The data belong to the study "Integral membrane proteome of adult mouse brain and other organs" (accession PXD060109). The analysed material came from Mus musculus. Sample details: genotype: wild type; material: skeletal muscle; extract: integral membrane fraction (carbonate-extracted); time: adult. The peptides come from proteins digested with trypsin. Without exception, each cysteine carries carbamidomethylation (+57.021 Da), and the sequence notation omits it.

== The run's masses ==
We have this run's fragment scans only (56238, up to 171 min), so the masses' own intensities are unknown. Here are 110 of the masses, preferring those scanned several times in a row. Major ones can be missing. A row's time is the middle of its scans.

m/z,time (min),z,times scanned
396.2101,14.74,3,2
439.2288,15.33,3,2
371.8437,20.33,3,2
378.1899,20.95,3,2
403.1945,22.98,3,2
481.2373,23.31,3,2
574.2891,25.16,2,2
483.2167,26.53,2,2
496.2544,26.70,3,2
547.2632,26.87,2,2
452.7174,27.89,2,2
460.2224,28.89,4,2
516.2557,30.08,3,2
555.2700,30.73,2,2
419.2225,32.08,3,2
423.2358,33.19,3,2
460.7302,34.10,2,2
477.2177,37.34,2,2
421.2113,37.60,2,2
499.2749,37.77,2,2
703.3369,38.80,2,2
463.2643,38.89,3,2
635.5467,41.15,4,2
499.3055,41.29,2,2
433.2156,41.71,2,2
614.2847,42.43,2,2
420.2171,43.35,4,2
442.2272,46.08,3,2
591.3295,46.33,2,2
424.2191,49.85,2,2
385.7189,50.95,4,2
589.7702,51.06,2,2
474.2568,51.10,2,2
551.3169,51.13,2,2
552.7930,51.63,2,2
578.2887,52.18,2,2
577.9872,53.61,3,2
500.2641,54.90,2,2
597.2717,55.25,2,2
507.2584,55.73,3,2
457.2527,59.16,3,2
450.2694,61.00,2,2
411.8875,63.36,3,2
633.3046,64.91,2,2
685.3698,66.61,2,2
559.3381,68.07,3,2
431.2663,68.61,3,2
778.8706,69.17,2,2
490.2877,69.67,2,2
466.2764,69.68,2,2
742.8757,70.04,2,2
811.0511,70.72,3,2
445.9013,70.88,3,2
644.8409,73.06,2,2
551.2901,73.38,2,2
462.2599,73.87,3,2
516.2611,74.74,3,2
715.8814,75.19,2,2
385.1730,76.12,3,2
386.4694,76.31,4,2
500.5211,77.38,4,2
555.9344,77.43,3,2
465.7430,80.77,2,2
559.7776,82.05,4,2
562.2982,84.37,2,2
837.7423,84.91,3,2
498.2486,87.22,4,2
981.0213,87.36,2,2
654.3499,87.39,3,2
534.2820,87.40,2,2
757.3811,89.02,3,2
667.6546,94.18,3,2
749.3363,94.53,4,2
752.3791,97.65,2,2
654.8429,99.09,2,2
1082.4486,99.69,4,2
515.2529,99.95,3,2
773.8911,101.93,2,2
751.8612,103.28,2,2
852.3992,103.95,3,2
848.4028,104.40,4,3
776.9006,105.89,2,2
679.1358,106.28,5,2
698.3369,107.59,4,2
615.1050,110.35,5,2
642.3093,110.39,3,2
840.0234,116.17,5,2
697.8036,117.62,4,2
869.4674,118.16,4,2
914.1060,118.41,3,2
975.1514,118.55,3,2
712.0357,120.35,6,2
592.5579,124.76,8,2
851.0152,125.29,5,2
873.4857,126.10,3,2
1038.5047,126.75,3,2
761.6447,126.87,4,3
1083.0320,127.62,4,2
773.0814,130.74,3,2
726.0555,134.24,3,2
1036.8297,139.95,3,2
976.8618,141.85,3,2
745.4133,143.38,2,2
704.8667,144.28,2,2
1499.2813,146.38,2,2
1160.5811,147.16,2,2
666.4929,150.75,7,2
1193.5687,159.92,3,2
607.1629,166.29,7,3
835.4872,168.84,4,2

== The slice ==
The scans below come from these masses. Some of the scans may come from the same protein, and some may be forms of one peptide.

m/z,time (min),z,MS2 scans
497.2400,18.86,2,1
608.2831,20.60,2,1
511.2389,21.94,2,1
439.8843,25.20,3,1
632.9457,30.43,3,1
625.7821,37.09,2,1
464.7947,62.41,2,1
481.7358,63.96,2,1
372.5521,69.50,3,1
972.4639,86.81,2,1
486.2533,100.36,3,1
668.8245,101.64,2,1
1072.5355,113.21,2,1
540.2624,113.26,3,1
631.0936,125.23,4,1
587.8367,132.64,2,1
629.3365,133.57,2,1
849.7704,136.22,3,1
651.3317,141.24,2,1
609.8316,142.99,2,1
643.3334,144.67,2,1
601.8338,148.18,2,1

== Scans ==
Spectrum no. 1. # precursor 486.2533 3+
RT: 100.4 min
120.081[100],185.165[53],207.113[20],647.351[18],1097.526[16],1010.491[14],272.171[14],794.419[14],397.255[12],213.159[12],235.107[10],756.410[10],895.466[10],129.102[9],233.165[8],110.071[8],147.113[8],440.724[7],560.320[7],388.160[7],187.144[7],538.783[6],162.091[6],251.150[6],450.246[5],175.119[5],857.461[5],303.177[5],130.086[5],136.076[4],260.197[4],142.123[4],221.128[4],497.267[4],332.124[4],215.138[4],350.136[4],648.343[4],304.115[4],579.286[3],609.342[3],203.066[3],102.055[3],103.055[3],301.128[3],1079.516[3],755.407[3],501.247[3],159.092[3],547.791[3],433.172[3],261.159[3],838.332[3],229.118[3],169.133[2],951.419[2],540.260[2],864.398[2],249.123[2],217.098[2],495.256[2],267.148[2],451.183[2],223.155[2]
First choice: VIFSDTFSYHLK (0.99)
Explained peaks:
120.081[100] (imm F),185.165[53] (a2),207.113[20] (internal-FS-CO),647.351[18] (y5),1097.526[16] (y9),1010.491[14] (y8),272.171[14] (?),794.419[14] (y6),397.255[12] (y3),213.159[12] (b2),235.107[10] (internal-FS),756.410[10] (?),895.466[10] (y7),129.102[9] (y1-H2O),233.165[8] (internal-IF-CO),110.071[8] (imm H),147.113[8] (y1),440.724[7] (?),560.320[7] (y4),388.160[7] (internal-SYH),187.144[7] (?),538.783[6] (?),162.091[6] (?),251.150[6] (internal-HL),450.246[5] (?),175.119[5] (?),857.461[5] (?),303.177[5] (?),130.086[5] (y1-NH3),136.076[4] (imm Y),260.197[4] (y2),142.123[4] (?),221.128[4] (internal-TF-CO),497.267[4] (?),332.124[4] (internal-FSD-H2O),215.138[4] (?),350.136[4] (internal-FSD),648.343[4] (?),304.115[4] (internal-SDT),579.286[3] (?),609.342[3] (?),203.066[3] (internal-SD),102.055[3] (?),103.055[3] (?),301.128[3] (internal-YH),1079.516[3] (y9-H2O),755.407[3] (?),501.247[3] (internal-SYHL),159.092[3] (?),547.791[3] (?),433.172[3] (?),261.159[3] (internal-IF),838.332[3] (?),229.118[3] (?),169.133[2] (?),951.419[2] (?),540.260[2] (y9-H2O 2+),864.398[2] (?),249.123[2] (internal-TF),217.098[2] (internal-FS-H2O),495.256[2] (?),267.148[2] (?),451.183[2] (internal-FSDT),223.155[2] (internal-HL-CO)

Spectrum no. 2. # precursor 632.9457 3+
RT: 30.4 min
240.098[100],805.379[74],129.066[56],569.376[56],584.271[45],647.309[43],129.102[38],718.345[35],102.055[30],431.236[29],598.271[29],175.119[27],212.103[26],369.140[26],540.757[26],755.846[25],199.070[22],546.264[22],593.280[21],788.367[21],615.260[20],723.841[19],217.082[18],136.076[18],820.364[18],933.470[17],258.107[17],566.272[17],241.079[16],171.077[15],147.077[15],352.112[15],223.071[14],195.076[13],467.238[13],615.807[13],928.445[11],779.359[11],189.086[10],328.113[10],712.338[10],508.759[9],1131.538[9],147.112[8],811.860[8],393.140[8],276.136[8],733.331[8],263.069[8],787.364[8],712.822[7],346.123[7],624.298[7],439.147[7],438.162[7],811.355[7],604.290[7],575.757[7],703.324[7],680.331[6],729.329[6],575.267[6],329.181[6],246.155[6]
First choice: EQESEVDM[Oxidation]KSATDNAAR (0.99)
Explained peaks:
240.098[100] (b2-H2O),805.379[74] (y8),129.066[56] (?),569.376[56] (?),584.271[45] (?),647.309[43] (y6),129.102[38] (?),718.345[35] (y7),102.055[30] (a1),431.236[29] (y4),598.271[29] (y11 2+),175.119[27] (y1),212.103[26] (?),369.140[26] (b3-H2O),540.757[26] (y10 2+),755.846[25] (y14 2+),199.070[22] (internal-ES-H2O),546.264[22] (y5),593.280[21] (?),788.367[21] (y15-CH4SO 2+),615.260[20] (?),723.841[19] (y14-CH4SO 2+),217.082[18] (internal-ES),136.076[18] (?),820.364[18] (y15 2+),933.470[17] (y9),258.107[17] (b2),566.272[17] (y11-CH4SO 2+),241.079[16] (b2-NH3),171.077[15] (?),147.077[15] (?),352.112[15] (?),223.071[14] (?),195.076[13] (?),467.238[13] (y9 2+),615.807[13] (?),928.445[11] (?),779.359[11] (?),189.086[10] (internal-ES-CO),328.113[10] (internal-ESE-H2O),712.338[10] (?),508.759[9] (y10-CH4SO 2+),1131.538[9] (y11-CH4SO),147.112[8] (?),811.860[8] (y15-NH3 2+),393.140[8] (?),276.136[8] (internal-M[Oxidation]K),733.331[8] (?),263.069[8] (internal-DM[Oxidation]),787.364[8] (y8-H2O),712.822[7] (?),346.123[7] (internal-ESE),624.298[7] (?),439.147[7] (?),438.162[7] (?),811.355[7] (y15-H2O 2+),604.290[7] (?),575.757[7] (?),703.324[7] (y13-H2O 2+),680.331[6] (?),729.329[6] (?),575.267[6] (?),329.181[6] (?),246.155[6] (y2)

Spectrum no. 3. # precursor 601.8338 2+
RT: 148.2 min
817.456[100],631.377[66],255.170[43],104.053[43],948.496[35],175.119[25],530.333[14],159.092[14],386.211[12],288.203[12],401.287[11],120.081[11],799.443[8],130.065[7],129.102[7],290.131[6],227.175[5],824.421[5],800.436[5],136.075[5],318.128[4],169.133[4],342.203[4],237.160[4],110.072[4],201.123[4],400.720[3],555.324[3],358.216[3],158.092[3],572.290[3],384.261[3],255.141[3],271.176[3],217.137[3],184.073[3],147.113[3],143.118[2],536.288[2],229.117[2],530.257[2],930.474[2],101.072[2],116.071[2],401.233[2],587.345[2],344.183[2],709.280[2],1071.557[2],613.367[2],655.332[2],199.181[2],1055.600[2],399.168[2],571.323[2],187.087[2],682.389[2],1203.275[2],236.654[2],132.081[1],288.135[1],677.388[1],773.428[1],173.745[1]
First choice: [Formyl]-ILMWTELIR (0.85)
Explained peaks:
817.456[100] (y6),631.377[66] (y5),255.170[43] (b2),104.053[43] (imm M),948.496[35] (y7),175.119[25] (y1),530.333[14] (y4),159.092[14] (imm W),386.211[12] (b3),288.203[12] (y2),401.287[11] (y3),120.081[11] (?),799.443[8] (y6-H2O),130.065[7] (?),129.102[7] (?),290.131[6] (internal-MW-CO),227.175[5] (a2),824.421[5] (?),800.436[5] (y6-NH3),136.075[5] (?),318.128[4] (internal-MW),169.133[4] (?),342.203[4] (?),237.160[4] (b2-H2O),110.072[4] (?),201.123[4] (?),400.720[3] (y6-NH3 2+),555.324[3] (?),358.216[3] (a3),158.092[3] (y1-NH3),572.290[3] (b4),384.261[3] (y3-NH3),255.141[3] (?),271.176[3] (y2-NH3),217.137[3] (?),184.073[3] (?),147.113[3] (?),143.118[2] (?),536.288[2] (?),229.117[2] (?),530.257[2] (internal-WTEL),930.474[2] (?),101.072[2] (?),116.071[2] (?),401.233[2] (?),587.345[2] (?),344.183[2] (internal-TEL),709.280[2] (?),1071.557[2] (?),613.367[2] (y5-H2O),655.332[2] (b5-H2O),199.181[2] (?),1055.600[2] (?),399.168[2] (?),571.323[2] (?),187.087[2] (?),682.389[2] (?),1203.275[2] (?),236.654[2] (?),132.081[1] (?),288.135[1] (internal-WT),677.388[1] (?),773.428[1] (?),173.745[1] (?)

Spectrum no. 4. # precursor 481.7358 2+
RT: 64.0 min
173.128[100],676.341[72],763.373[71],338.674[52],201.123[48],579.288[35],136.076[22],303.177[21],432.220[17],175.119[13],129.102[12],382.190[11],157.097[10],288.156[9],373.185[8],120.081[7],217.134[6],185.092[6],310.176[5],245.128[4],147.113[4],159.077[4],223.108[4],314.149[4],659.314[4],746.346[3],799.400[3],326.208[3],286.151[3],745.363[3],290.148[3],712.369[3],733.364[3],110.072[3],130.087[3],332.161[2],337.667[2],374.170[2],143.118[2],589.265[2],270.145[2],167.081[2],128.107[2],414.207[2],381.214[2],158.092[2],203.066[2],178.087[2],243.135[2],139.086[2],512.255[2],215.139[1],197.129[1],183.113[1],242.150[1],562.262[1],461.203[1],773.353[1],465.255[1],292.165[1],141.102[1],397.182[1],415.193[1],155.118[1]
First choice: YSSLMAYK (0.90)
Explained peaks:
173.128[100] (?),676.341[72] (?),763.373[71] (?),338.674[52] (?),201.123[48] (?),579.288[35] (?),136.076[22] (imm Y),303.177[21] (?),432.220[17] (?),175.119[13] (?),129.102[12] (y1-H2O),382.190[11] (?),157.097[10] (?),288.156[9] (?),373.185[8] (?),120.081[7] (?),217.134[6] (?),185.092[6] (?),310.176[5] (y2),245.128[4] (?),147.113[4] (y1),159.077[4] (?),223.108[4] (a2),314.149[4] (?),659.314[4] (?),746.346[3] (?),799.400[3] (y7),326.208[3] (?),286.151[3] (?),745.363[3] (?),290.148[3] (?),712.369[3] (y6),733.364[3] (?),110.072[3] (?),130.087[3] (y1-NH3),332.161[2] (?),337.667[2] (?),374.170[2] (?),143.118[2] (?),589.265[2] (?),270.145[2] (?),167.081[2] (?),128.107[2] (?),414.207[2] (?),381.214[2] (y3),158.092[2] (?),203.066[2] (?),178.087[2] (?),243.135[2] (?),139.086[2] (?),512.255[2] (y4),215.139[1] (?),197.129[1] (?),183.113[1] (?),242.150[1] (?),562.262[1] (?),461.203[1] (?),773.353[1] (?),465.255[1] (?),292.165[1] (y2-H2O),141.102[1] (?),397.182[1] (?),415.193[1] (?),155.118[1] (?)

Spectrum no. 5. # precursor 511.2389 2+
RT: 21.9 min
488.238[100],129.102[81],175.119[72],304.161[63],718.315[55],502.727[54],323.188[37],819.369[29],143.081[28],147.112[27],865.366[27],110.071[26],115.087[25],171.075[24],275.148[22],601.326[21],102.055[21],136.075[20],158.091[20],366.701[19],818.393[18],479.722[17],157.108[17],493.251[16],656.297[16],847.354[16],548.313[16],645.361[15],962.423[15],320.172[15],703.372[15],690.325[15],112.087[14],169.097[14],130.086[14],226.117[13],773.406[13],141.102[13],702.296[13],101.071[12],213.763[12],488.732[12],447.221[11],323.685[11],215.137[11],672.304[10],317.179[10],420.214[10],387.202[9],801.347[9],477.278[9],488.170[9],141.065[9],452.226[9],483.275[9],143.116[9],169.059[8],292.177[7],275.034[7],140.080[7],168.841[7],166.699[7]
First choice: RYPS[Formyl]GEER (0.85)
Explained peaks:
488.238[100] (?),129.102[81] (?),175.119[72] (y1),304.161[63] (y2),718.315[55] (b6),502.727[54] (p-NH3 2+),323.188[37] (?),819.369[29] (a7),143.081[28] (?),147.112[27] (?),865.366[27] (y7),110.071[26] (?),115.087[25] (?),171.075[24] (?),275.148[22] (?),601.326[21] (?),102.055[21] (imm E),136.075[20] (imm Y),158.091[20] (y1-NH3),366.701[19] (?),818.393[18] (?),479.722[17] (?),157.108[17] (y1-H2O),493.251[16] (?),656.297[16] (?),847.354[16] (b7),548.313[16] (?),645.361[15] (?),962.423[15] (?),320.172[15] (b2),703.372[15] (?),690.325[15] (a6),112.087[14] (imm R-NH3),169.097[14] (?),130.086[14] (?),226.117[13] (?),773.406[13] (?),141.102[13] (?),702.296[13] (?),101.071[12] (?),213.763[12] (?),488.732[12] (?),447.221[11] (?),323.685[11] (?),215.137[11] (?),672.304[10] (?),317.179[10] (?),420.214[10] (?),387.202[9] (?),801.347[9] (?),477.278[9] (?),488.170[9] (?),141.065[9] (?),452.226[9] (?),483.275[9] (?),143.116[9] (?),169.059[8] (?),292.177[7] (a2),275.034[7] (?),140.080[7] (?),168.841[7] (?),166.699[7] (?)

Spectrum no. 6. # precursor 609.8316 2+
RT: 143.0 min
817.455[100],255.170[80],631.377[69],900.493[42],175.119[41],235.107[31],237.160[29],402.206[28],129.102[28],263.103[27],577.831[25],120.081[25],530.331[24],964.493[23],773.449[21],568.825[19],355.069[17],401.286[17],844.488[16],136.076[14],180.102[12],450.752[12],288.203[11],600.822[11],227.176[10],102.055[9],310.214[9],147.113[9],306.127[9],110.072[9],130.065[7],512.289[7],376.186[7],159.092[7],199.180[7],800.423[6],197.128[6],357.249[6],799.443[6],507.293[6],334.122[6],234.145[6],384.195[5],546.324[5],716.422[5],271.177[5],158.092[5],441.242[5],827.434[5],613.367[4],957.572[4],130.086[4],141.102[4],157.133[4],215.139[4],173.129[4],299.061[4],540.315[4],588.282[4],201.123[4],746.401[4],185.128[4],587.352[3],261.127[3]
Against scan 3, the neutral mass is about 16.00 Da heavier. Shared peaks include scan 3's b2, y1, y2, y3, y4, y5 and y6. Moved by the same mass: scan 3's b3 to 402.206, b4 to 588.282, y7 to 964.493.
First choice: [Formyl]-ILM[Oxidation]WTELIR (0.85)
Explained peaks:
817.455[100] (y6),255.170[80] (b2),631.377[69] (y5),900.493[42] (y7-CH4SO),175.119[41] (y1),235.107[31] (?),237.160[29] (b2-H2O),402.206[28] (b3),129.102[28] (?),263.103[27] (?),577.831[25] (p-CH4SO 2+),120.081[25] (?),530.331[24] (y4),964.493[23] (y7),773.449[21] (?),568.825[19] (?),355.069[17] (?),401.286[17] (y3),844.488[16] (?),136.076[14] (?),180.102[12] (?),450.752[12] (?),288.203[11] (y2),600.822[11] (p-H2O 2+),227.176[10] (a2),102.055[9] (imm E),310.214[9] (?),147.113[9] (?),306.127[9] (internal-M[Oxidation]W-CO),110.072[9] (?),130.065[7] (?),512.289[7] (?),376.186[7] (?),159.092[7] (imm W),199.180[7] (?),800.423[6] (y6-NH3),197.128[6] (?),357.249[6] (?),799.443[6] (y6-H2O),507.293[6] (?),334.122[6] (internal-M[Oxidation]W),234.145[6] (?),384.195[5] (b3-H2O),546.324[5] (?),716.422[5] (?),271.177[5] (y2-NH3),158.092[5] (y1-NH3),441.242[5] (?),827.434[5] (?),613.367[4] (y5-H2O),957.572[4] (?),130.086[4] (?),141.102[4] (?),157.133[4] (?),215.139[4] (?),173.129[4] (?),299.061[4] (?),540.315[4] (?),588.282[4] (b4),201.123[4] (?),746.401[4] (?),185.128[4] (?),587.352[3] (?),261.127[3] (internal-LM[Oxidation])

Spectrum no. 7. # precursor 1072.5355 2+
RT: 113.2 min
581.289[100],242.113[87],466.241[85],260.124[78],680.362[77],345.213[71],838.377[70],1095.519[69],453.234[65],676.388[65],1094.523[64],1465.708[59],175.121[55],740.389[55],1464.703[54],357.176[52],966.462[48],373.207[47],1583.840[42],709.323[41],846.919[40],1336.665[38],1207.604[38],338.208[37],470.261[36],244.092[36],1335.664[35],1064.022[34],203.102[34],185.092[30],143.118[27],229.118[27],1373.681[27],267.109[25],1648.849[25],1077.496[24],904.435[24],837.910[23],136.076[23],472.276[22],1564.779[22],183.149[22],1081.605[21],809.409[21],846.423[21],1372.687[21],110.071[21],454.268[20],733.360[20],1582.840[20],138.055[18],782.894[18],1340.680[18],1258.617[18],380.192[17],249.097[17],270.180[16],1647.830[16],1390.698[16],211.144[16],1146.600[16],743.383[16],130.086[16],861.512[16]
First choice: [Gln->pyro-Glu]-QLLDQVEQIQKEQDYQR (0.99)
Explained peaks:
581.289[100] (b5),242.113[87] (?),466.241[85] (y3),260.124[78] (?),680.362[77] (b6),345.213[71] (?),838.377[70] (y6),1095.519[69] (y8 13C),453.234[65] (b4),676.388[65] (?),1094.523[64] (y8),1465.708[59] (y11 13C),175.121[55] (y1),740.389[55] (?),1464.703[54] (y11),357.176[52] (internal-LDQ),966.462[48] (y7),373.207[47] (?),1583.840[42] (?),709.323[41] (y5),846.919[40] (y13 2+ 13C),1336.665[38] (y10 13C),1207.604[38] (y9),338.208[37] (b3),470.261[36] (internal-LLDQ),244.092[36] (?),1335.664[35] (y10),1064.022[34] (p-NH3 2+),203.102[34] (?),185.092[30] (?),143.118[27] (?),229.118[27] (?),1373.681[27] (?),267.109[25] (?),1648.849[25] (?),1077.496[24] (y8-NH3),904.435[24] (?),837.910[23] (y13-NH3 2+),136.076[23] (imm Y),472.276[22] (?),1564.779[22] (?),183.149[22] (?),1081.605[21] (?),809.409[21] (b7),846.423[21] (y13 2+),1372.687[21] (?),110.071[21] (?),454.268[20] (?),733.360[20] (?),1582.840[20] (?),138.055[18] (?),782.894[18] (?),1340.680[18] (?),1258.617[18] (?),380.192[17] (?),249.097[17] (?),270.180[16] (?),1647.830[16] (?),1390.698[16] (?),211.144[16] (?),1146.600[16] (?),743.383[16] (?),130.086[16] (?),861.512[16] (?)
Another precursor seems to contribute: TTGIVLDSGDGVTHNVPIYEGYALPHAIM[Oxidation]R [z=3] - b2 203.102, b3 260.124, b4 373.207, b5 472.276, y6 740.389

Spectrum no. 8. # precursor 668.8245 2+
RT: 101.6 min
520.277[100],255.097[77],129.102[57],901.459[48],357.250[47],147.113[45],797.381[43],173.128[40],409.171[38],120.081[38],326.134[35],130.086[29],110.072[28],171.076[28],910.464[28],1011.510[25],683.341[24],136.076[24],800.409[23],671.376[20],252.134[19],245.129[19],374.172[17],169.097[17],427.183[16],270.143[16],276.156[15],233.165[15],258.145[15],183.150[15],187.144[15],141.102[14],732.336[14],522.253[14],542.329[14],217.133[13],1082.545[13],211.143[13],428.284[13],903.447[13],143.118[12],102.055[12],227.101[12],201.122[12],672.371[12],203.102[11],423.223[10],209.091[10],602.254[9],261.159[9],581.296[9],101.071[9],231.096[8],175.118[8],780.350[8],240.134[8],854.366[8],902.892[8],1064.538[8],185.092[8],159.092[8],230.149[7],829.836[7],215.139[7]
First choice: [Formyl]-EPATINYPFEK (0.90)
Explained peaks:
520.277[100] (y4),255.097[77] (b2),129.102[57] (y1-H2O),901.459[48] (?),357.250[47] (?),147.113[45] (y1),797.381[43] (y6),173.128[40] (?),409.171[38] (b4-H2O),120.081[38] (imm F),326.134[35] (b3),130.086[29] (y1-NH3),110.072[28] (?),171.076[28] (?),910.464[28] (y7),1011.510[25] (y8),683.341[24] (y5),136.076[24] (imm Y),800.409[23] (?),671.376[20] (?),252.134[19] (internal-PAT-H2O),245.129[19] (internal-PF),374.172[17] (internal-PFE),169.097[17] (internal-PA),427.183[16] (b4),270.143[16] (internal-PAT),276.156[15] (y2),233.165[15] (?),258.145[15] (y2-H2O),183.150[15] (?),187.144[15] (internal-TI-CO),141.102[14] (internal-PA-CO),732.336[14] (?),522.253[14] (b5-H2O),542.329[14] (?),217.133[13] (internal-PF-CO),1082.545[13] (y9),211.143[13] (?),428.284[13] (?),903.447[13] (?),143.118[12] (?),102.055[12] (imm E),227.101[12] (a2),201.122[12] (?),672.371[12] (?),203.102[11] (?),423.223[10] (y3),209.091[10] (?),602.254[9] (?),261.159[9] (?),581.296[9] (y10-H2O 2+),101.071[9] (?),231.096[8] (?),175.118[8] (?),780.350[8] (y6-NH3),240.134[8] (?),854.366[8] (?),902.892[8] (?),1064.538[8] (y9-H2O),185.092[8] (?),159.092[8] (?),230.149[7] (?),829.836[7] (?),215.139[7] (internal-TI)

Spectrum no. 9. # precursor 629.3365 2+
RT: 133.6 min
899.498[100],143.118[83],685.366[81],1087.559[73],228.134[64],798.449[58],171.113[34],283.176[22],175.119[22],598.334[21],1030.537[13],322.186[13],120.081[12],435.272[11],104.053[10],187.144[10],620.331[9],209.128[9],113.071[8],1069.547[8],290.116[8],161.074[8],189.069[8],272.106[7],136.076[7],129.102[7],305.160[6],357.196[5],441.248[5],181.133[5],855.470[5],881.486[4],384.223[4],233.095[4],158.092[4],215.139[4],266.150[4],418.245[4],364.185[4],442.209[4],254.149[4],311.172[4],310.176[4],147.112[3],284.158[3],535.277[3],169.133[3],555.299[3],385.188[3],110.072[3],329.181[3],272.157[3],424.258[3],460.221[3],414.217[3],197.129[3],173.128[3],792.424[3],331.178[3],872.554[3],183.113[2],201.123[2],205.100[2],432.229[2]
First choice: GLGMTLSYLFR (0.99)
Explained peaks:
899.498[100] (y7),143.118[83] (a2),685.366[81] (y5),1087.559[73] (y9),228.134[64] (b3),798.449[58] (y6),171.113[34] (b2),283.176[22] (?),175.119[22] (y1),598.334[21] (y4),1030.537[13] (y8),322.186[13] (y2),120.081[12] (imm F),435.272[11] (y3),104.053[10] (imm M),187.144[10] (internal-TL-CO),620.331[9] (p-H2O 2+),209.128[9] (?),113.071[8] (?),1069.547[8] (y9-H2O),290.116[8] (internal-GMT),161.074[8] (internal-GM-CO),189.069[8] (internal-GM),272.106[7] (internal-GMT-H2O),136.076[7] (imm Y),129.102[7] (?),305.160[6] (y2-NH3),357.196[5] (?),441.248[5] (y7-H2O 2+),181.133[5] (?),855.470[5] (?),881.486[4] (y7-H2O),384.223[4] (?),233.095[4] (internal-MT),158.092[4] (y1-NH3),215.139[4] (internal-TL),266.150[4] (?),418.245[4] (y3-NH3),364.185[4] (internal-LSY),442.209[4] (b5-H2O),254.149[4] (?),311.172[4] (?),310.176[4] (?),147.112[3] (?),284.158[3] (?),535.277[3] (y9-H2O 2+),169.133[3] (?),555.299[3] (b6-H2O),385.188[3] (?),110.072[3] (?),329.181[3] (?),272.157[3] (?),424.258[3] (?),460.221[3] (b5),414.217[3] (?),197.129[3] (internal-TL-H2O),173.128[3] (internal-LS-CO),792.424[3] (?),331.178[3] (?),872.554[3] (?),183.113[2] (internal-LS-H2O),201.123[2] (internal-LS),205.100[2] (internal-MT-CO),432.229[2] (a5)

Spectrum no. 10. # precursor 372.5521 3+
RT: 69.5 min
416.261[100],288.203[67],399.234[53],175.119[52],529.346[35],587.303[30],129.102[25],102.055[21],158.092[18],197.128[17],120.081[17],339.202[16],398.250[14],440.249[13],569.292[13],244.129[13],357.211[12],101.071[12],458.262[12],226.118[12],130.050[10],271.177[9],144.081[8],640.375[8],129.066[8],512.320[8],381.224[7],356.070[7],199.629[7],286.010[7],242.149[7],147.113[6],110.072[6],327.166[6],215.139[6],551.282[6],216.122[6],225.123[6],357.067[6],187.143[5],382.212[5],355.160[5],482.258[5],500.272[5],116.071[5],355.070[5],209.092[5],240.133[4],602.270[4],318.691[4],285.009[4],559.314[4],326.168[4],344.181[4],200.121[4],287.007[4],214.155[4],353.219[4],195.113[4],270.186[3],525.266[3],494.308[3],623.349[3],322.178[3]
First choice: DKLTELQLR (0.99)
Explained peaks:
416.261[100] (y3),288.203[67] (y2),399.234[53] (y3-NH3),175.119[52] (y1),529.346[35] (y4),587.303[30] (b5),129.102[25] (?),102.055[21] (imm E),158.092[18] (y1-NH3),197.128[17] (internal-LT-H2O),120.081[17] (?),339.202[16] (b3-H2O),398.250[14] (y3-H2O),440.249[13] (b4-H2O),569.292[13] (b5-H2O),244.129[13] (b2),357.211[12] (b3),101.071[12] (imm Q),458.262[12] (b4),226.118[12] (b2-H2O),130.050[10] (?),271.177[9] (y2-NH3),144.081[8] (?),640.375[8] (y5-H2O),129.066[8] (?),512.320[8] (y4-NH3),381.224[7] (?),356.070[7] (?),199.629[7] (?),286.010[7] (?),242.149[7] (internal-LQ),147.113[6] (?),110.072[6] (?),327.166[6] (?),215.139[6] (internal-LT),551.282[6] (?),216.122[6] (?),225.123[6] (?),357.067[6] (?),187.143[5] (internal-LT-CO),382.212[5] (?),355.160[5] (?),482.258[5] (?),500.272[5] (?),116.071[5] (?),355.070[5] (?),209.092[5] (?),240.133[4] (?),602.270[4] (?),318.691[4] (?),285.009[4] (?),559.314[4] (?),326.168[4] (internal-LTE-H2O),344.181[4] (internal-LTE),200.121[4] (y3-NH3 2+),287.007[4] (?),214.155[4] (internal-LQ-CO),353.219[4] (?),195.113[4] (?),270.186[3] (?),525.266[3] (?),494.308[3] (?),623.349[3] (?),322.178[3] (?)

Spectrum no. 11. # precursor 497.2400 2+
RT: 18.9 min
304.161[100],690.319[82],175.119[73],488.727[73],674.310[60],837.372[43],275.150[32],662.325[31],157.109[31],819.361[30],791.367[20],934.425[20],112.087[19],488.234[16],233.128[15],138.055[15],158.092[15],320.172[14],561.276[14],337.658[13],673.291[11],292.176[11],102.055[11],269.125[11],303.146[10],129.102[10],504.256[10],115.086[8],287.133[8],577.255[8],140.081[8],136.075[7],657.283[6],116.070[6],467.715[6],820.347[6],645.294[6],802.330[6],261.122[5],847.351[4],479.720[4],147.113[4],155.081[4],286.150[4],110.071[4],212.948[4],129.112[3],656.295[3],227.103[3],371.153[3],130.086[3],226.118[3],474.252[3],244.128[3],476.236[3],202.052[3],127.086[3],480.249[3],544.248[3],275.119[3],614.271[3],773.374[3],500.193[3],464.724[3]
Compared with scan 5, the neutral mass is about 28.00 Da lighter. Recurring here: that scan's b2, y1 and y2. Shifted by that mass: that scan's b6 to 690.319, b7 to 819.361, y7 to 837.372.
First choice: RYPSGEER (0.99)
Explained peaks:
304.161[100] (y2),690.319[82] (b6),175.119[73] (y1),488.727[73] (p-NH3 2+),674.310[60] (y6),837.372[43] (y7),275.150[32] (?),662.325[31] (a6),157.109[31] (y1-H2O),819.361[30] (b7),791.367[20] (a7),934.425[20] (?),112.087[19] (imm R-NH3),488.234[16] (p-H2O 2+),233.128[15] (internal-YP-CO),138.055[15] (?),158.092[15] (y1-NH3),320.172[14] (b2),561.276[14] (b5),337.658[13] (y6 2+),673.291[11] (b6-NH3),292.176[11] (a2),102.055[11] (imm E),269.125[11] (?),303.146[10] (b2-NH3),129.102[10] (?),504.256[10] (b4),115.086[8] (?),287.133[8] (y2-NH3),577.255[8] (y5),140.081[8] (?),136.075[7] (imm Y),657.283[6] (y6-NH3),116.070[6] (?),467.715[6] (?),820.347[6] (y7-NH3),645.294[6] (?),802.330[6] (b7-NH3),261.122[5] (internal-YP),847.351[4] (?),479.720[4] (?),147.113[4] (?),155.081[4] (?),286.150[4] (y2-H2O),110.071[4] (?),212.948[4] (?),129.112[3] (a1),656.295[3] (y6-H2O),227.103[3] (?),371.153[3] (internal-PSGE),130.086[3] (?),226.118[3] (?),474.252[3] (?),244.128[3] (?),476.236[3] (?),202.052[3] (?),127.086[3] (?),480.249[3] (?),544.248[3] (b5-NH3),275.119[3] (?),614.271[3] (?),773.374[3] (?),500.193[3] (?),464.724[3] (?)

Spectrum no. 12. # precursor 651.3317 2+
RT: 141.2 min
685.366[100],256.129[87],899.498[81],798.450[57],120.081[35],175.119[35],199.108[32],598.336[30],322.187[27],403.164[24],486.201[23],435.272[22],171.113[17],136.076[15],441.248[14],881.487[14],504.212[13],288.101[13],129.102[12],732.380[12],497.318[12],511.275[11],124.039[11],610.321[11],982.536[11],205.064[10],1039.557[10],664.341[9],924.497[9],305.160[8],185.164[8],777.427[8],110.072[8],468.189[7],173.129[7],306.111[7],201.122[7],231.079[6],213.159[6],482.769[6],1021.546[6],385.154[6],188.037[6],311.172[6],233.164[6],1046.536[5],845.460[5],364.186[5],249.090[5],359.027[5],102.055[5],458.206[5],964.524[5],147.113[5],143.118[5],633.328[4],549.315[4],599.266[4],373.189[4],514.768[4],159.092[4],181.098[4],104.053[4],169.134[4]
Compared with scan 9, the neutral mass is about 43.99 Da heavier. Shared peaks include that scan's y1, y2, y3, y4, y5, y6 and y7. Shifted by that mass: scan 9's b5 to 504.212.
First choice: [Formyl]-GLGM[Oxidation]TLSYLFR (0.90)
Explained peaks:
685.366[100] (y5),256.129[87] (b3),899.498[81] (y7),798.450[57] (y6),120.081[35] (imm F),175.119[35] (y1),199.108[32] (b2),598.336[30] (y4),322.187[27] (y2),403.164[24] (b4),486.201[23] (b5-H2O),435.272[22] (y3),171.113[17] (a2),136.076[15] (imm Y),441.248[14] (y7-H2O 2+),881.487[14] (y7-H2O),504.212[13] (b5),288.101[13] (internal-GM[Oxidation]T-H2O),129.102[12] (?),732.380[12] (?),497.318[12] (?),511.275[11] (?),124.039[11] (?),610.321[11] (?),982.536[11] (y8-CH4SO),205.064[10] (internal-GM[Oxidation]),1039.557[10] (y9-CH4SO),664.341[9] (?),924.497[9] (?),305.160[8] (y2-NH3),185.164[8] (?),777.427[8] (?),110.072[8] (?),468.189[7] (?),173.129[7] (internal-LS-CO),306.111[7] (internal-GM[Oxidation]T),201.122[7] (internal-LS),231.079[6] (internal-M[Oxidation]T-H2O),213.159[6] (?),482.769[6] (?),1021.546[6] (?),385.154[6] (b4-H2O),188.037[6] (?),311.172[6] (?),233.164[6] (?),1046.536[5] (y8),845.460[5] (?),364.186[5] (internal-LSY),249.090[5] (internal-M[Oxidation]T),359.027[5] (?),102.055[5] (?),458.206[5] (?),964.524[5] (?),147.113[5] (?),143.118[5] (?),633.328[4] (?),549.315[4] (?),599.266[4] (?),373.189[4] (?),514.768[4] (y8-H2O 2+),159.092[4] (?),181.098[4] (b2-H2O),104.053[4] (imm M),169.134[4] (?)

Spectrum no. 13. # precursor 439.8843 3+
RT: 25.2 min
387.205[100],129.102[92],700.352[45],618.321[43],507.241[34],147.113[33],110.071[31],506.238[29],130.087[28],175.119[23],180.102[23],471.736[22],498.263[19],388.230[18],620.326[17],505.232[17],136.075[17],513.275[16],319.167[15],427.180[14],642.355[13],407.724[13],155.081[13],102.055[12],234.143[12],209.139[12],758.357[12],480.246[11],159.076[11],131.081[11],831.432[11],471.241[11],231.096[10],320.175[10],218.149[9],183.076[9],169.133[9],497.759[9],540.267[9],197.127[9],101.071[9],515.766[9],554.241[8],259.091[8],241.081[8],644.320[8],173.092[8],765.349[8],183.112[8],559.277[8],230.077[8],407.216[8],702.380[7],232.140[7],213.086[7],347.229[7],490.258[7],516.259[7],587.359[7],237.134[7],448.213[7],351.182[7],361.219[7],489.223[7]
First choice: EASAQEDAKGVGR (0.99)
Explained peaks:
387.205[100] (?),129.102[92] (?),700.352[45] (?),618.321[43] (?),507.241[34] (?),147.113[33] (?),110.071[31] (?),506.238[29] (?),130.087[28] (?),175.119[23] (y1),180.102[23] (?),471.736[22] (y9-NH3 2+),498.263[19] (?),388.230[18] (y4),620.326[17] (?),505.232[17] (?),136.075[17] (?),513.275[16] (?),319.167[15] (?),427.180[14] (?),642.355[13] (?),407.724[13] (?),155.081[13] (?),102.055[12] (a1),234.143[12] (?),209.139[12] (?),758.357[12] (?),480.246[11] (y9 2+),159.076[11] (?),131.081[11] (?),831.432[11] (y8),471.241[11] (y9-H2O 2+),231.096[10] (?),320.175[10] (?),218.149[9] (?),183.076[9] (b2-H2O),169.133[9] (?),497.759[9] (?),540.267[9] (?),197.127[9] (?),101.071[9] (imm Q),515.766[9] (y10 2+),554.241[8] (?),259.091[8] (?),241.081[8] (?),644.320[8] (?),173.092[8] (a2),765.349[8] (?),183.112[8] (?),559.277[8] (y11 2+),230.077[8] (?),407.216[8] (y8-H2O 2+),702.380[7] (y7),232.140[7] (y2),213.086[7] (?),347.229[7] (?),490.258[7] (?),516.259[7] (?),587.359[7] (y6),237.134[7] (?),448.213[7] (?),351.182[7] (?),361.219[7] (?),489.223[7] (?)

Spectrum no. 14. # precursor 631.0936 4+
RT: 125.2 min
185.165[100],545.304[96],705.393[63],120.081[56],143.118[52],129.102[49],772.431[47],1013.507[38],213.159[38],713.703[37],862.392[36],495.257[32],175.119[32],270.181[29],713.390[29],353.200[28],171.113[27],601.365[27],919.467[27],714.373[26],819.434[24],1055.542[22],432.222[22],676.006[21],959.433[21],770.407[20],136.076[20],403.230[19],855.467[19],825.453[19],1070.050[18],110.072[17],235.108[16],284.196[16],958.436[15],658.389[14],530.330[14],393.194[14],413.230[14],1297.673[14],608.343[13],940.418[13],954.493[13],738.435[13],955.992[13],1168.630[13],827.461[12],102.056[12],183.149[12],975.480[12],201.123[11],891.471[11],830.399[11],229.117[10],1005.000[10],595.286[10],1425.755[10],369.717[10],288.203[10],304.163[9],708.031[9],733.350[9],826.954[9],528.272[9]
First choice: VLGLLDEENIKELTESHAEIIR (0.99)
Explained peaks:
185.165[100] (a2),545.304[96] (?),705.393[63] (?),120.081[56] (?),143.118[52] (internal-LG-CO),129.102[49] (?),772.431[47] (?),1013.507[38] (y17 2+),213.159[38] (b2),713.703[37] (y18 3+),862.392[36] (?),495.257[32] (?),175.119[32] (y1),270.181[29] (b3),713.390[29] (y12 2+),353.200[28] (?),171.113[27] (internal-LG),601.365[27] (y5),919.467[27] (?),714.373[26] (?),819.434[24] (?),1055.542[22] (y9),432.222[22] (?),676.006[21] (y17 3+),959.433[21] (?),770.407[20] (y20 3+),136.076[20] (?),403.230[19] (?),855.467[19] (?),825.453[19] (y7),1070.050[18] (y18 2+),110.072[17] (imm H),235.108[16] (?),284.196[16] (internal-LGL),958.436[15] (?),658.389[14] (?),530.330[14] (y4),393.194[14] (?),413.230[14] (y7 2+),1297.673[14] (y11),608.343[13] (?),940.418[13] (?),954.493[13] (y8),738.435[13] (y6),955.992[13] (y16 2+),1168.630[13] (y10),827.461[12] (y14 2+ 13C),102.056[12] (imm E),183.149[12] (?),975.480[12] (?),201.123[11] (internal-LD-CO),891.471[11] (y15 2+),830.399[11] (?),229.117[10] (internal-LD),1005.000[10] (y17-NH3 2+),595.286[10] (?),1425.755[10] (y12),369.717[10] (y6 2+),288.203[10] (y2),304.163[9] (?),708.031[9] (?),733.350[9] (?),826.954[9] (y14 2+),528.272[9] (y9 2+)
Another precursor seems to contribute: DFKVDQEIM[Oxidation]NIIQER [z=3] - y2 304.163, y3 432.222, y4 545.304, y5 658.389, b6 733.350, y6 772.431, b7 862.392, y7 919.467, b8 975.480

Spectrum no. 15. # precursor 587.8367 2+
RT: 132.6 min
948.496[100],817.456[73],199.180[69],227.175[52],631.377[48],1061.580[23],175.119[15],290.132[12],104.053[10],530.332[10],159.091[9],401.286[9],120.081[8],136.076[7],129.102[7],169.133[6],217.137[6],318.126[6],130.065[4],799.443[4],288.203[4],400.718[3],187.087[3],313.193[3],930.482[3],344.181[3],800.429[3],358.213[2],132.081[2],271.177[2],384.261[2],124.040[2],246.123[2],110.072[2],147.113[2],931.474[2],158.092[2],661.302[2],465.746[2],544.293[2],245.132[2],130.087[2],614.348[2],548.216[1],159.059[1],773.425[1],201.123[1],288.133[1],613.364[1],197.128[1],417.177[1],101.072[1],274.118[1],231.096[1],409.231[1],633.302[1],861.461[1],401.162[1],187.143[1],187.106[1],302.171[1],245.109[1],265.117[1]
Relative to scan 3, the neutral mass is about 27.99 Da lighter. The peaks in common include scan 3's y1, y2, y3, y4, y5, y6 and y7. Moved by the same mass: scan 3's b2 to 227.175, b3 to 358.213, b4 to 544.293.
First choice: ILMWTELIR (0.99)
Explained peaks:
948.496[100] (y7),817.456[73] (y6),199.180[69] (a2),227.175[52] (b2),631.377[48] (y5),1061.580[23] (y8),175.119[15] (y1),290.132[12] (internal-MW-CO),104.053[10] (imm M),530.332[10] (y4),159.091[9] (imm W),401.286[9] (y3),120.081[8] (?),136.076[7] (?),129.102[7] (?),169.133[6] (?),217.137[6] (internal-LM-CO),318.126[6] (internal-MW),130.065[4] (?),799.443[4] (y6-H2O),288.203[4] (y2),400.718[3] (y6-NH3 2+),187.087[3] (?),313.193[3] (?),930.482[3] (y7-H2O),344.181[3] (internal-TEL),800.429[3] (y6-NH3),358.213[2] (b3),132.081[2] (?),271.177[2] (y2-NH3),384.261[2] (y3-NH3),124.040[2] (?),246.123[2] (?),110.072[2] (?),147.113[2] (?),931.474[2] (y7-NH3),158.092[2] (y1-NH3),661.302[2] (?),465.746[2] (y7-H2O 2+),544.293[2] (b4),245.132[2] (internal-LM),130.087[2] (?),614.348[2] (y5-NH3),548.216[1] (internal-MWTE),159.059[1] (?),773.425[1] (?),201.123[1] (?),288.133[1] (internal-WT),613.364[1] (y5-H2O),197.128[1] (?),417.177[1] (internal-WTE),101.072[1] (?),274.118[1] (?),231.096[1] (internal-TE),409.231[1] (y6 2+),633.302[1] (?),861.461[1] (?),401.162[1] (?),187.143[1] (?),187.106[1] (?),302.171[1] (?),245.109[1] (?),265.117[1] (?)

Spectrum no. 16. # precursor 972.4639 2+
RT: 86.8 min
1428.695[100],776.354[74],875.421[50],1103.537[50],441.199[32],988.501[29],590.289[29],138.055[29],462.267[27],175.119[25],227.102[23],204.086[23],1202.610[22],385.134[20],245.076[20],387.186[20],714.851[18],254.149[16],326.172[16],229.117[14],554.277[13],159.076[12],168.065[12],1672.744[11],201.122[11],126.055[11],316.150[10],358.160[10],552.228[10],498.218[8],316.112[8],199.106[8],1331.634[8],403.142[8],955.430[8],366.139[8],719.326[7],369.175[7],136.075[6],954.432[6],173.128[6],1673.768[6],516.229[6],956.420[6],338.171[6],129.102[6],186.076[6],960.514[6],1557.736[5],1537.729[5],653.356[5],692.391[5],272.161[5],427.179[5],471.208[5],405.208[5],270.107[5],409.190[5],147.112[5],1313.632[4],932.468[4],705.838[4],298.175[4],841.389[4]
First choice: ASIDEPEVDIVGEGQTER (0.99)
Explained peaks:
1428.695[100] (y13),776.354[74] (y7),875.421[50] (y8),1103.537[50] (y10),441.199[32] (internal-PEVD),988.501[29] (y9),590.289[29] (y5),138.055[29] (?),462.267[27] (?),175.119[25] (y1),227.102[23] (internal-EP),204.086[23] (?),1202.610[22] (y11),385.134[20] (?),245.076[20] (internal-DE),387.186[20] (b4),714.851[18] (y13 2+),254.149[16] (b3-H2O),326.172[16] (internal-PEV),229.117[14] (internal-ID),554.277[13] (internal-PEVDI),159.076[12] (b2),168.065[12] (?),1672.744[11] (y15),201.122[11] (internal-SI),126.055[11] (?),316.150[10] (internal-SID),358.160[10] (internal-IDE),552.228[10] (?),498.218[8] (b5-H2O),316.112[8] (?),199.106[8] (internal-EP-CO),1331.634[8] (y12),403.142[8] (?),955.430[8] (?),366.139[8] (?),719.326[7] (y6),369.175[7] (b4-H2O),136.075[6] (?),954.432[6] (?),173.128[6] (internal-SI-CO),1673.768[6] (?),516.229[6] (b5),956.420[6] (b9),338.171[6] (?),129.102[6] (?),186.076[6] (?),960.514[6] (?),1557.736[5] (y14),1537.729[5] (?),653.356[5] (?),692.391[5] (?),272.161[5] (b3),427.179[5] (?),471.208[5] (?),405.208[5] (y3),270.107[5] (?),409.190[5] (?),147.112[5] (?),1313.632[4] (y12-H2O),932.468[4] (?),705.838[4] (y13-H2O 2+),298.175[4] (?),841.389[4] (b8)

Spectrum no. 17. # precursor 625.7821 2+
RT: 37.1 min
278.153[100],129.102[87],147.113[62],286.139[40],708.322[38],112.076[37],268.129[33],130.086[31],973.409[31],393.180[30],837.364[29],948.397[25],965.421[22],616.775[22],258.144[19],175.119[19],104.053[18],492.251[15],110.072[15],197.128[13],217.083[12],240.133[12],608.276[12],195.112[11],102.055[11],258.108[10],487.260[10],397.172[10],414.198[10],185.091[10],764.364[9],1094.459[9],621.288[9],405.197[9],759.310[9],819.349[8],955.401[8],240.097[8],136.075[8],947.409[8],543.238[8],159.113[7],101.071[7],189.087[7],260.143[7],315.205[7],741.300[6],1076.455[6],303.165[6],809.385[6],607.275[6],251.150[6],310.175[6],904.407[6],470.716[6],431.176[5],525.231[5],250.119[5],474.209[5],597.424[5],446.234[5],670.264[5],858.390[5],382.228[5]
First choice: [Formyl]-KEQESEVDMK (0.90)
Explained peaks:
278.153[100] (y2),129.102[87] (a1),147.113[62] (y1),286.139[40] (b2),708.322[38] (y6),112.076[37] (?),268.129[33] (b2-H2O),130.086[31] (y1-NH3),973.409[31] (b8),393.180[30] (y3),837.364[29] (y7),948.397[25] (y8-NH3),965.421[22] (y8),616.775[22] (p-H2O 2+),258.144[19] (a2),175.119[19] (?),104.053[18] (imm M),492.251[15] (y4),110.072[15] (?),197.128[13] (?),217.083[12] (internal-ES),240.133[12] (?),608.276[12] (?),195.112[11] (?),102.055[11] (imm E),258.108[10] (internal-EQ),487.260[10] (?),397.172[10] (b3-NH3),414.198[10] (b3),185.091[10] (?),764.364[9] (?),1094.459[9] (y9),621.288[9] (y5),405.197[9] (?),759.310[9] (b6),819.349[8] (y7-H2O),955.401[8] (b8-H2O),240.097[8] (internal-EQ-H2O),136.075[8] (?),947.409[8] (y8-H2O),543.238[8] (b4),159.113[7] (?),101.071[7] (imm Q),189.087[7] (internal-ES-CO),260.143[7] (y2-H2O),315.205[7] (?),741.300[6] (b6-H2O),1076.455[6] (y9-H2O),303.165[6] (?),809.385[6] (?),607.275[6] (?),251.150[6] (?),310.175[6] (?),904.407[6] (?),470.716[6] (?),431.176[5] (internal-SEVD),525.231[5] (b4-H2O),250.119[5] (?),474.209[5] (y8-H2O 2+),597.424[5] (?),446.234[5] (?),670.264[5] (?),858.390[5] (b7),382.228[5] (?)

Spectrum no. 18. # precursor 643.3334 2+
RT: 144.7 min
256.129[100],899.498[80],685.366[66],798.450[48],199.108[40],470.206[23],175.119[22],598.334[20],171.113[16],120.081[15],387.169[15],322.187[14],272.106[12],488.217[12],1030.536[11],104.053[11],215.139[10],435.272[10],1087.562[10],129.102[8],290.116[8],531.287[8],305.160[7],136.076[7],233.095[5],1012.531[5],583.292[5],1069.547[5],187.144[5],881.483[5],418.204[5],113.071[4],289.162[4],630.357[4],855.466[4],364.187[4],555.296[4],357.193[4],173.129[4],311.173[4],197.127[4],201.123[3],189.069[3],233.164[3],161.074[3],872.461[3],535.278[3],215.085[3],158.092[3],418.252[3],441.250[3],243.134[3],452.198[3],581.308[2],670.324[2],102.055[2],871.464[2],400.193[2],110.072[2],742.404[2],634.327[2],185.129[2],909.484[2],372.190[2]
Compared with scan 12, this peptide measures about 16.00 Da lighter. The peaks in common include that scan's b3, y1, y2, y3, y4, y5, y6 and y7. Moved by the same mass: that scan's b4 to 387.169, b5 to 488.217, y8 to 1030.536.
First choice: [Formyl]-GLGMTLSYLFR (0.90)
Explained peaks:
256.129[100] (b3),899.498[80] (y7),685.366[66] (y5),798.450[48] (y6),199.108[40] (b2),470.206[23] (b5-H2O),175.119[22] (y1),598.334[20] (y4),171.113[16] (a2),120.081[15] (imm F),387.169[15] (b4),322.187[14] (y2),272.106[12] (internal-GMT-H2O),488.217[12] (b5),1030.536[11] (y8),104.053[11] (imm M),215.139[10] (internal-TL),435.272[10] (y3),1087.562[10] (y9),129.102[8] (?),290.116[8] (internal-GMT),531.287[8] (?),305.160[7] (y2-NH3),136.076[7] (imm Y),233.095[5] (internal-MT),1012.531[5] (y8-H2O),583.292[5] (b6-H2O),1069.547[5] (y9-H2O),187.144[5] (internal-TL-CO),881.483[5] (y7-H2O),418.204[5] (?),113.071[4] (?),289.162[4] (?),630.357[4] (?),855.466[4] (?),364.187[4] (internal-LSY),555.296[4] (?),357.193[4] (?),173.129[4] (internal-LS-CO),311.173[4] (?),197.127[4] (internal-TL-H2O),201.123[3] (internal-LS),189.069[3] (internal-GM),233.164[3] (?),161.074[3] (internal-GM-CO),872.461[3] (?),535.278[3] (y9-H2O 2+),215.085[3] (internal-MT-H2O),158.092[3] (y1-NH3),418.252[3] (?),441.250[3] (y7-H2O 2+),243.134[3] (?),452.198[3] (?),581.308[2] (y4-NH3),670.324[2] (b7-H2O),102.055[2] (?),871.464[2] (?),400.193[2] (?),110.072[2] (?),742.404[2] (?),634.327[2] (p-H2O 2+),185.129[2] (?),909.484[2] (?),372.190[2] (?)

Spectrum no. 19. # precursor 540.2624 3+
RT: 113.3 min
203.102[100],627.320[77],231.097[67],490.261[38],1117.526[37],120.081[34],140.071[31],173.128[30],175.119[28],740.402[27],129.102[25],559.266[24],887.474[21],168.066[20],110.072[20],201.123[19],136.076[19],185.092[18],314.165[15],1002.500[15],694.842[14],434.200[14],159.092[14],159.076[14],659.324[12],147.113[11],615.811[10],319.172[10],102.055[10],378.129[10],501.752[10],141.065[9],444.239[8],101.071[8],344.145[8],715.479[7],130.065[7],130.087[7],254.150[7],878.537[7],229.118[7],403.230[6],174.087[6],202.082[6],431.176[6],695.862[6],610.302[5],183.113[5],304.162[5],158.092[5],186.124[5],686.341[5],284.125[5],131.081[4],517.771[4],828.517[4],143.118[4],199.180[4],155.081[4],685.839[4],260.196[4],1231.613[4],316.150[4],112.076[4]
First choice: TEASIDDFIHSVER (0.99)
Explained peaks:
203.102[100] (a2),627.320[77] (y5),231.097[67] (b2),490.261[38] (y4),1117.526[37] (y9),120.081[34] (imm F),140.071[31] (?),173.128[30] (internal-SI-CO),175.119[28] (y1),740.402[27] (y6),129.102[25] (?),559.266[24] (y9 2+),887.474[21] (y7),168.066[20] (?),110.072[20] (imm H),201.123[19] (internal-SI),136.076[19] (?),185.092[18] (?),314.165[15] (y5 2+),1002.500[15] (y8),694.842[14] (y12 2+),434.200[14] (?),159.092[14] (?),159.076[14] (internal-AS),659.324[12] (y11 2+),147.113[11] (?),615.811[10] (y10 2+),319.172[10] (?),102.055[10] (imm E),378.129[10] (internal-DDF),501.752[10] (y8 2+),141.065[9] (internal-AS-H2O),444.239[8] (y7 2+),101.071[8] (?),344.145[8] (internal-IDD),715.479[7] (?),130.065[7] (?),130.087[7] (?),254.150[7] (?),878.537[7] (?),229.118[7] (internal-ID),403.230[6] (y3),174.087[6] (?),202.082[6] (?),431.176[6] (internal-SIDD),695.862[6] (?),610.302[5] (?),183.113[5] (internal-SI-H2O),304.162[5] (y2),158.092[5] (y1-NH3),186.124[5] (?),686.341[5] (y12-H2O 2+ 13C),284.125[5] (b3-H2O),131.081[4] (internal-AS-CO),517.771[4] (?),828.517[4] (?),143.118[4] (?),199.180[4] (?),155.081[4] (?),685.839[4] (y12-H2O 2+),260.196[4] (?),1231.613[4] (?),316.150[4] (internal-SID),112.076[4] (?)

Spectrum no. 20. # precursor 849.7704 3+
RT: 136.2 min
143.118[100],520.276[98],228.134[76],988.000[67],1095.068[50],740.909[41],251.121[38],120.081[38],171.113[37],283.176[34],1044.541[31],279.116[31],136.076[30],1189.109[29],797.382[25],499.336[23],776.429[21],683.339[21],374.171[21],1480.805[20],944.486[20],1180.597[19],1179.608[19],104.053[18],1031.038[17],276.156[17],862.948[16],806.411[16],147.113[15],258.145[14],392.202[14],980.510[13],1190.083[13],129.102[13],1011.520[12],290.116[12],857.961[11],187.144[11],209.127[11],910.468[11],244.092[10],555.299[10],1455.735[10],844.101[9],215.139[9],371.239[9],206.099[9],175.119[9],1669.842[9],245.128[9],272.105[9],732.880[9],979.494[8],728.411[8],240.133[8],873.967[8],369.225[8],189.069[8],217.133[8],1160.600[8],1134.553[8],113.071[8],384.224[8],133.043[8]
Against scan 8, this peptide measures about 1210.65 Da heavier. Recurring here: scan 8's y1, y2, y4, y5, y6, y7 and y8.
First choice: GLGMTLSYLFREPATINYPFEK (0.99)
Explained peaks:
143.118[100] (a2),520.276[98] (y4),228.134[76] (b3),988.000[67] (y16 2+),1095.068[50] (y18 2+),740.909[41] (?),251.121[38] (?),120.081[38] (imm F),171.113[37] (b2),283.176[34] (?),1044.541[31] (y17 2+),279.116[31] (?),136.076[30] (imm Y),1189.109[29] (y20 2+),797.382[25] (y6),499.336[23] (?),776.429[21] (?),683.339[21] (y5),374.171[21] (internal-PFE),1480.805[20] (?),944.486[20] (y15 2+),1180.597[19] (?),1179.608[19] (y10),104.053[18] (imm M),1031.038[17] (?),276.156[17] (y2),862.948[16] (y14 2+),806.411[16] (y13 2+),147.113[15] (y1),258.145[14] (y2-H2O),392.202[14] (?),980.510[13] (?),1190.083[13] (?),129.102[13] (y1-H2O),1011.520[12] (y8),290.116[12] (internal-GMT),857.961[11] (?),187.144[11] (internal-TL-CO),209.127[11] (?),910.468[11] (y7),244.092[10] (?),555.299[10] (b6-H2O),1455.735[10] (?),844.101[9] (p-NH3 3+),215.139[9] (internal-TL),371.239[9] (?),206.099[9] (?),175.119[9] (?),1669.842[9] (?),245.128[9] (internal-PF),272.105[9] (internal-GMT-H2O),732.880[9] (y12 2+),979.494[8] (y16-NH3 2+),728.411[8] (?),240.133[8] (?),873.967[8] (?),369.225[8] (?),189.069[8] (internal-GM),217.133[8] (internal-PF-CO),1160.600[8] (?),1134.553[8] (?),113.071[8] (?),384.224[8] (?),133.043[8] (?)
Another precursor seems to contribute: MFIIDKVDGDVCSLNEFSITGSTYAPEGEVLKNDKPVR [z=5] - y1 175.119, b2 279.116, y3 371.239, b3 392.202, y4 499.336, b10 1134.553, y13 1480.805

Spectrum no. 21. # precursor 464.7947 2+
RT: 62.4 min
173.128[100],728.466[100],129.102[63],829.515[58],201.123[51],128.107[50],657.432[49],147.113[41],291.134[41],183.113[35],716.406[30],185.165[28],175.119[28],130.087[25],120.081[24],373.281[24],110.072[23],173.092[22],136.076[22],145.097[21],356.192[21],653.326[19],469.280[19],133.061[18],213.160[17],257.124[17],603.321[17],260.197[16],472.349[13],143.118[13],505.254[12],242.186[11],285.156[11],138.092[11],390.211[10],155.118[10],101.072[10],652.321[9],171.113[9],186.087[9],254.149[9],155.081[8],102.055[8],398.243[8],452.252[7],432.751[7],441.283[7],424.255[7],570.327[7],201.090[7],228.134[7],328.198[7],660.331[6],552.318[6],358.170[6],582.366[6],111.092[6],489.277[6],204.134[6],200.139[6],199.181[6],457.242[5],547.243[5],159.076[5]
First choice: VTAGQVLLK (0.99)
Explained peaks:
173.128[100] (a2),728.466[100] (y7),129.102[63] (y1-H2O),829.515[58] (y8),201.123[51] (b2),128.107[50] (?),657.432[49] (y6),147.113[41] (y1),291.134[41] (?),183.113[35] (b2-H2O),716.406[30] (?),185.165[28] (internal-VL-CO),175.119[28] (?),130.087[25] (y1-NH3),120.081[24] (?),373.281[24] (y3),110.072[23] (?),173.092[22] (internal-TA),136.076[22] (?),145.097[21] (internal-TA-CO),356.192[21] (internal-AGQV),653.326[19] (?),469.280[19] (?),133.061[18] (?),213.160[17] (internal-VL),257.124[17] (internal-AGQ),603.321[17] (?),260.197[16] (y2),472.349[13] (y4),143.118[13] (?),505.254[12] (?),242.186[11] (y2-H2O),285.156[11] (internal-GQV),138.092[11] (?),390.211[10] (?),155.118[10] (?),101.072[10] (imm Q),652.321[9] (?),171.113[9] (?),186.087[9] (internal-GQ),254.149[9] (b3-H2O),155.081[8] (internal-TA-H2O),102.055[8] (?),398.243[8] (internal-GQVL),452.252[7] (?),432.751[7] (?),441.283[7] (?),424.255[7] (?),570.327[7] (?),201.090[7] (?),228.134[7] (internal-QV),328.198[7] (?),660.331[6] (?),552.318[6] (?),358.170[6] (internal-TAGQ),582.366[6] (?),111.092[6] (?),489.277[6] (?),204.134[6] (?),200.139[6] (internal-QV-CO),199.181[6] (?),457.242[5] (b5),547.243[5] (?),159.076[5] (?)

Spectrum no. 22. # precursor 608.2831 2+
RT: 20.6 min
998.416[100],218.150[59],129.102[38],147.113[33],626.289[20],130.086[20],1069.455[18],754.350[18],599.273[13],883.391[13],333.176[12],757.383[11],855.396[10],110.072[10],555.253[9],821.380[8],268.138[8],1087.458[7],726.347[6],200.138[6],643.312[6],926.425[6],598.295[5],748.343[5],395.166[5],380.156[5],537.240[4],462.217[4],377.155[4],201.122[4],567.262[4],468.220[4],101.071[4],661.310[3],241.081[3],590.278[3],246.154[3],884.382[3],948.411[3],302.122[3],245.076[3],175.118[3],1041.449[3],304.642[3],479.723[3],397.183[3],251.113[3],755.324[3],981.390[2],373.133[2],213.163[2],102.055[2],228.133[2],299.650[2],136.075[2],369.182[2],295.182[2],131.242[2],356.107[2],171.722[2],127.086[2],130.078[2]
First choice: [Gln->pyro-Glu]-QREASAQEDAK (0.99)
Explained peaks:
998.416[100] (b9),218.150[59] (y2),129.102[38] (y1-H2O),147.113[33] (y1),626.289[20] (b6),130.086[20] (y1-NH3),1069.455[18] (b10),754.350[18] (b7),599.273[13] (p-H2O 2+),883.391[13] (b8),333.176[12] (y3),757.383[11] (?),855.396[10] (a8),110.072[10] (?),555.253[9] (b5),821.380[8] (?),268.138[8] (b2),1087.458[7] (?),726.347[6] (a7),200.138[6] (y2-H2O),643.312[6] (?),926.425[6] (?),598.295[5] (a6),748.343[5] (y7),395.166[5] (?),380.156[5] (b3-NH3),537.240[4] (b5-H2O),462.217[4] (y4),377.155[4] (?),201.122[4] (y2-NH3),567.262[4] (?),468.220[4] (b4),101.071[4] (imm Q),661.310[3] (y6),241.081[3] (?),590.278[3] (y5),246.154[3] (?),884.382[3] (?),948.411[3] (?),302.122[3] (?),245.076[3] (internal-ED),175.118[3] (?),1041.449[3] (?),304.642[3] (b6-H2O 2+),479.723[3] (?),397.183[3] (b3),251.113[3] (b2-NH3),755.324[3] (?),981.390[2] (b9-NH3),373.133[2] (internal-QED),213.163[2] (?),102.055[2] (imm E),228.133[2] (?),299.650[2] (?),136.075[2] (?),369.182[2] (?),295.182[2] (?),131.242[2] (?),356.107[2] (?),171.722[2] (?),127.086[2] (?),130.078[2] (?)

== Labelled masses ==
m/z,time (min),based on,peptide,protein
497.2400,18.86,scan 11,RYPSGEER,Ndufs8
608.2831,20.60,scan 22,[Gln->pyro-Glu]-QREASAQEDAK,Ermp1
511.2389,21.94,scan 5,RYPS[Formyl]GEER,Ndufs8
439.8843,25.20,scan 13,EASAQEDAKGVGR,Ermp1
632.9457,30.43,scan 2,EQESEVDM[Oxidation]KSATDNAAR,Ndufs8
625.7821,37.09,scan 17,[Formyl]-KEQESEVDMK,Ndufs8
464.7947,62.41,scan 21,VTAGQVLLK,Abca8b
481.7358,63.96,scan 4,YSSLMAYK,Abca8b
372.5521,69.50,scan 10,DKLTELQLR,Tmed4
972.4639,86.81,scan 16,ASIDEPEVDIVGEGQTER,Abca8b
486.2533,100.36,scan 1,VIFSDTFSYHLK,Abca8b
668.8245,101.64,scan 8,[Formyl]-EPATINYPFEK,Ndufs8
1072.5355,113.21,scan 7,[Gln->pyro-Glu]-QLLDQVEQIQKEQDYQR,Tmed4
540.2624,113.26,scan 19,TEASIDDFIHSVER,Abca8b
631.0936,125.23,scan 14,VLGLLDEENIKELTESHAEIIR,Abca8b
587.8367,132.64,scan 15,ILMWTELIR,Ndufs8
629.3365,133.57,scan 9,GLGMTLSYLFR,Ndufs8
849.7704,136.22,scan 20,GLGMTLSYLFREPATINYPFEK,Ndufs8
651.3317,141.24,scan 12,[Formyl]-GLGM[Oxidation]TLSYLFR,Ndufs8
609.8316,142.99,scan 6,[Formyl]-ILM[Oxidation]WTELIR,Ndufs8
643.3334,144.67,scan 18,[Formyl]-GLGMTLSYLFR,Ndufs8
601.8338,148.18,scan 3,[Formyl]-ILMWTELIR,Ndufs8

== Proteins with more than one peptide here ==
- Scans 1, 4, 14, 16, 19 and 21: 6 peptides of ABC-type organic anion transporter ABCA8B (Abca8b, Q8K440). These scans cover residues 104-137, 793-810, 919-932, 1340-1348 and 1543-1550 of its 1620 residues.
- Scans 2, 3, 5, 6, 8, 9, 11, 12, 15, 17, 18 and 20: 7 peptides of NADH dehydrogenase [ubiquinone] iron-sulfur protein 8, mitochondrial (Ndufs8, Q8K3J1). These scans cover residues 42-90 and 105-112 of its 212 residues.
- Scans 7 and 10: 2 peptides of Transmembrane emp24 domain-containing protein 4 (Tmed4, Q8R1V4). These scans cover residues 151-159 and 162-178 of its 227 residues.
- Scans 13 and 22: 2 peptides of Endoplasmic reticulum metallopeptidase 1 (Ermp1, Q3UVK0). These scans cover residues 30-44 of its 898 residues.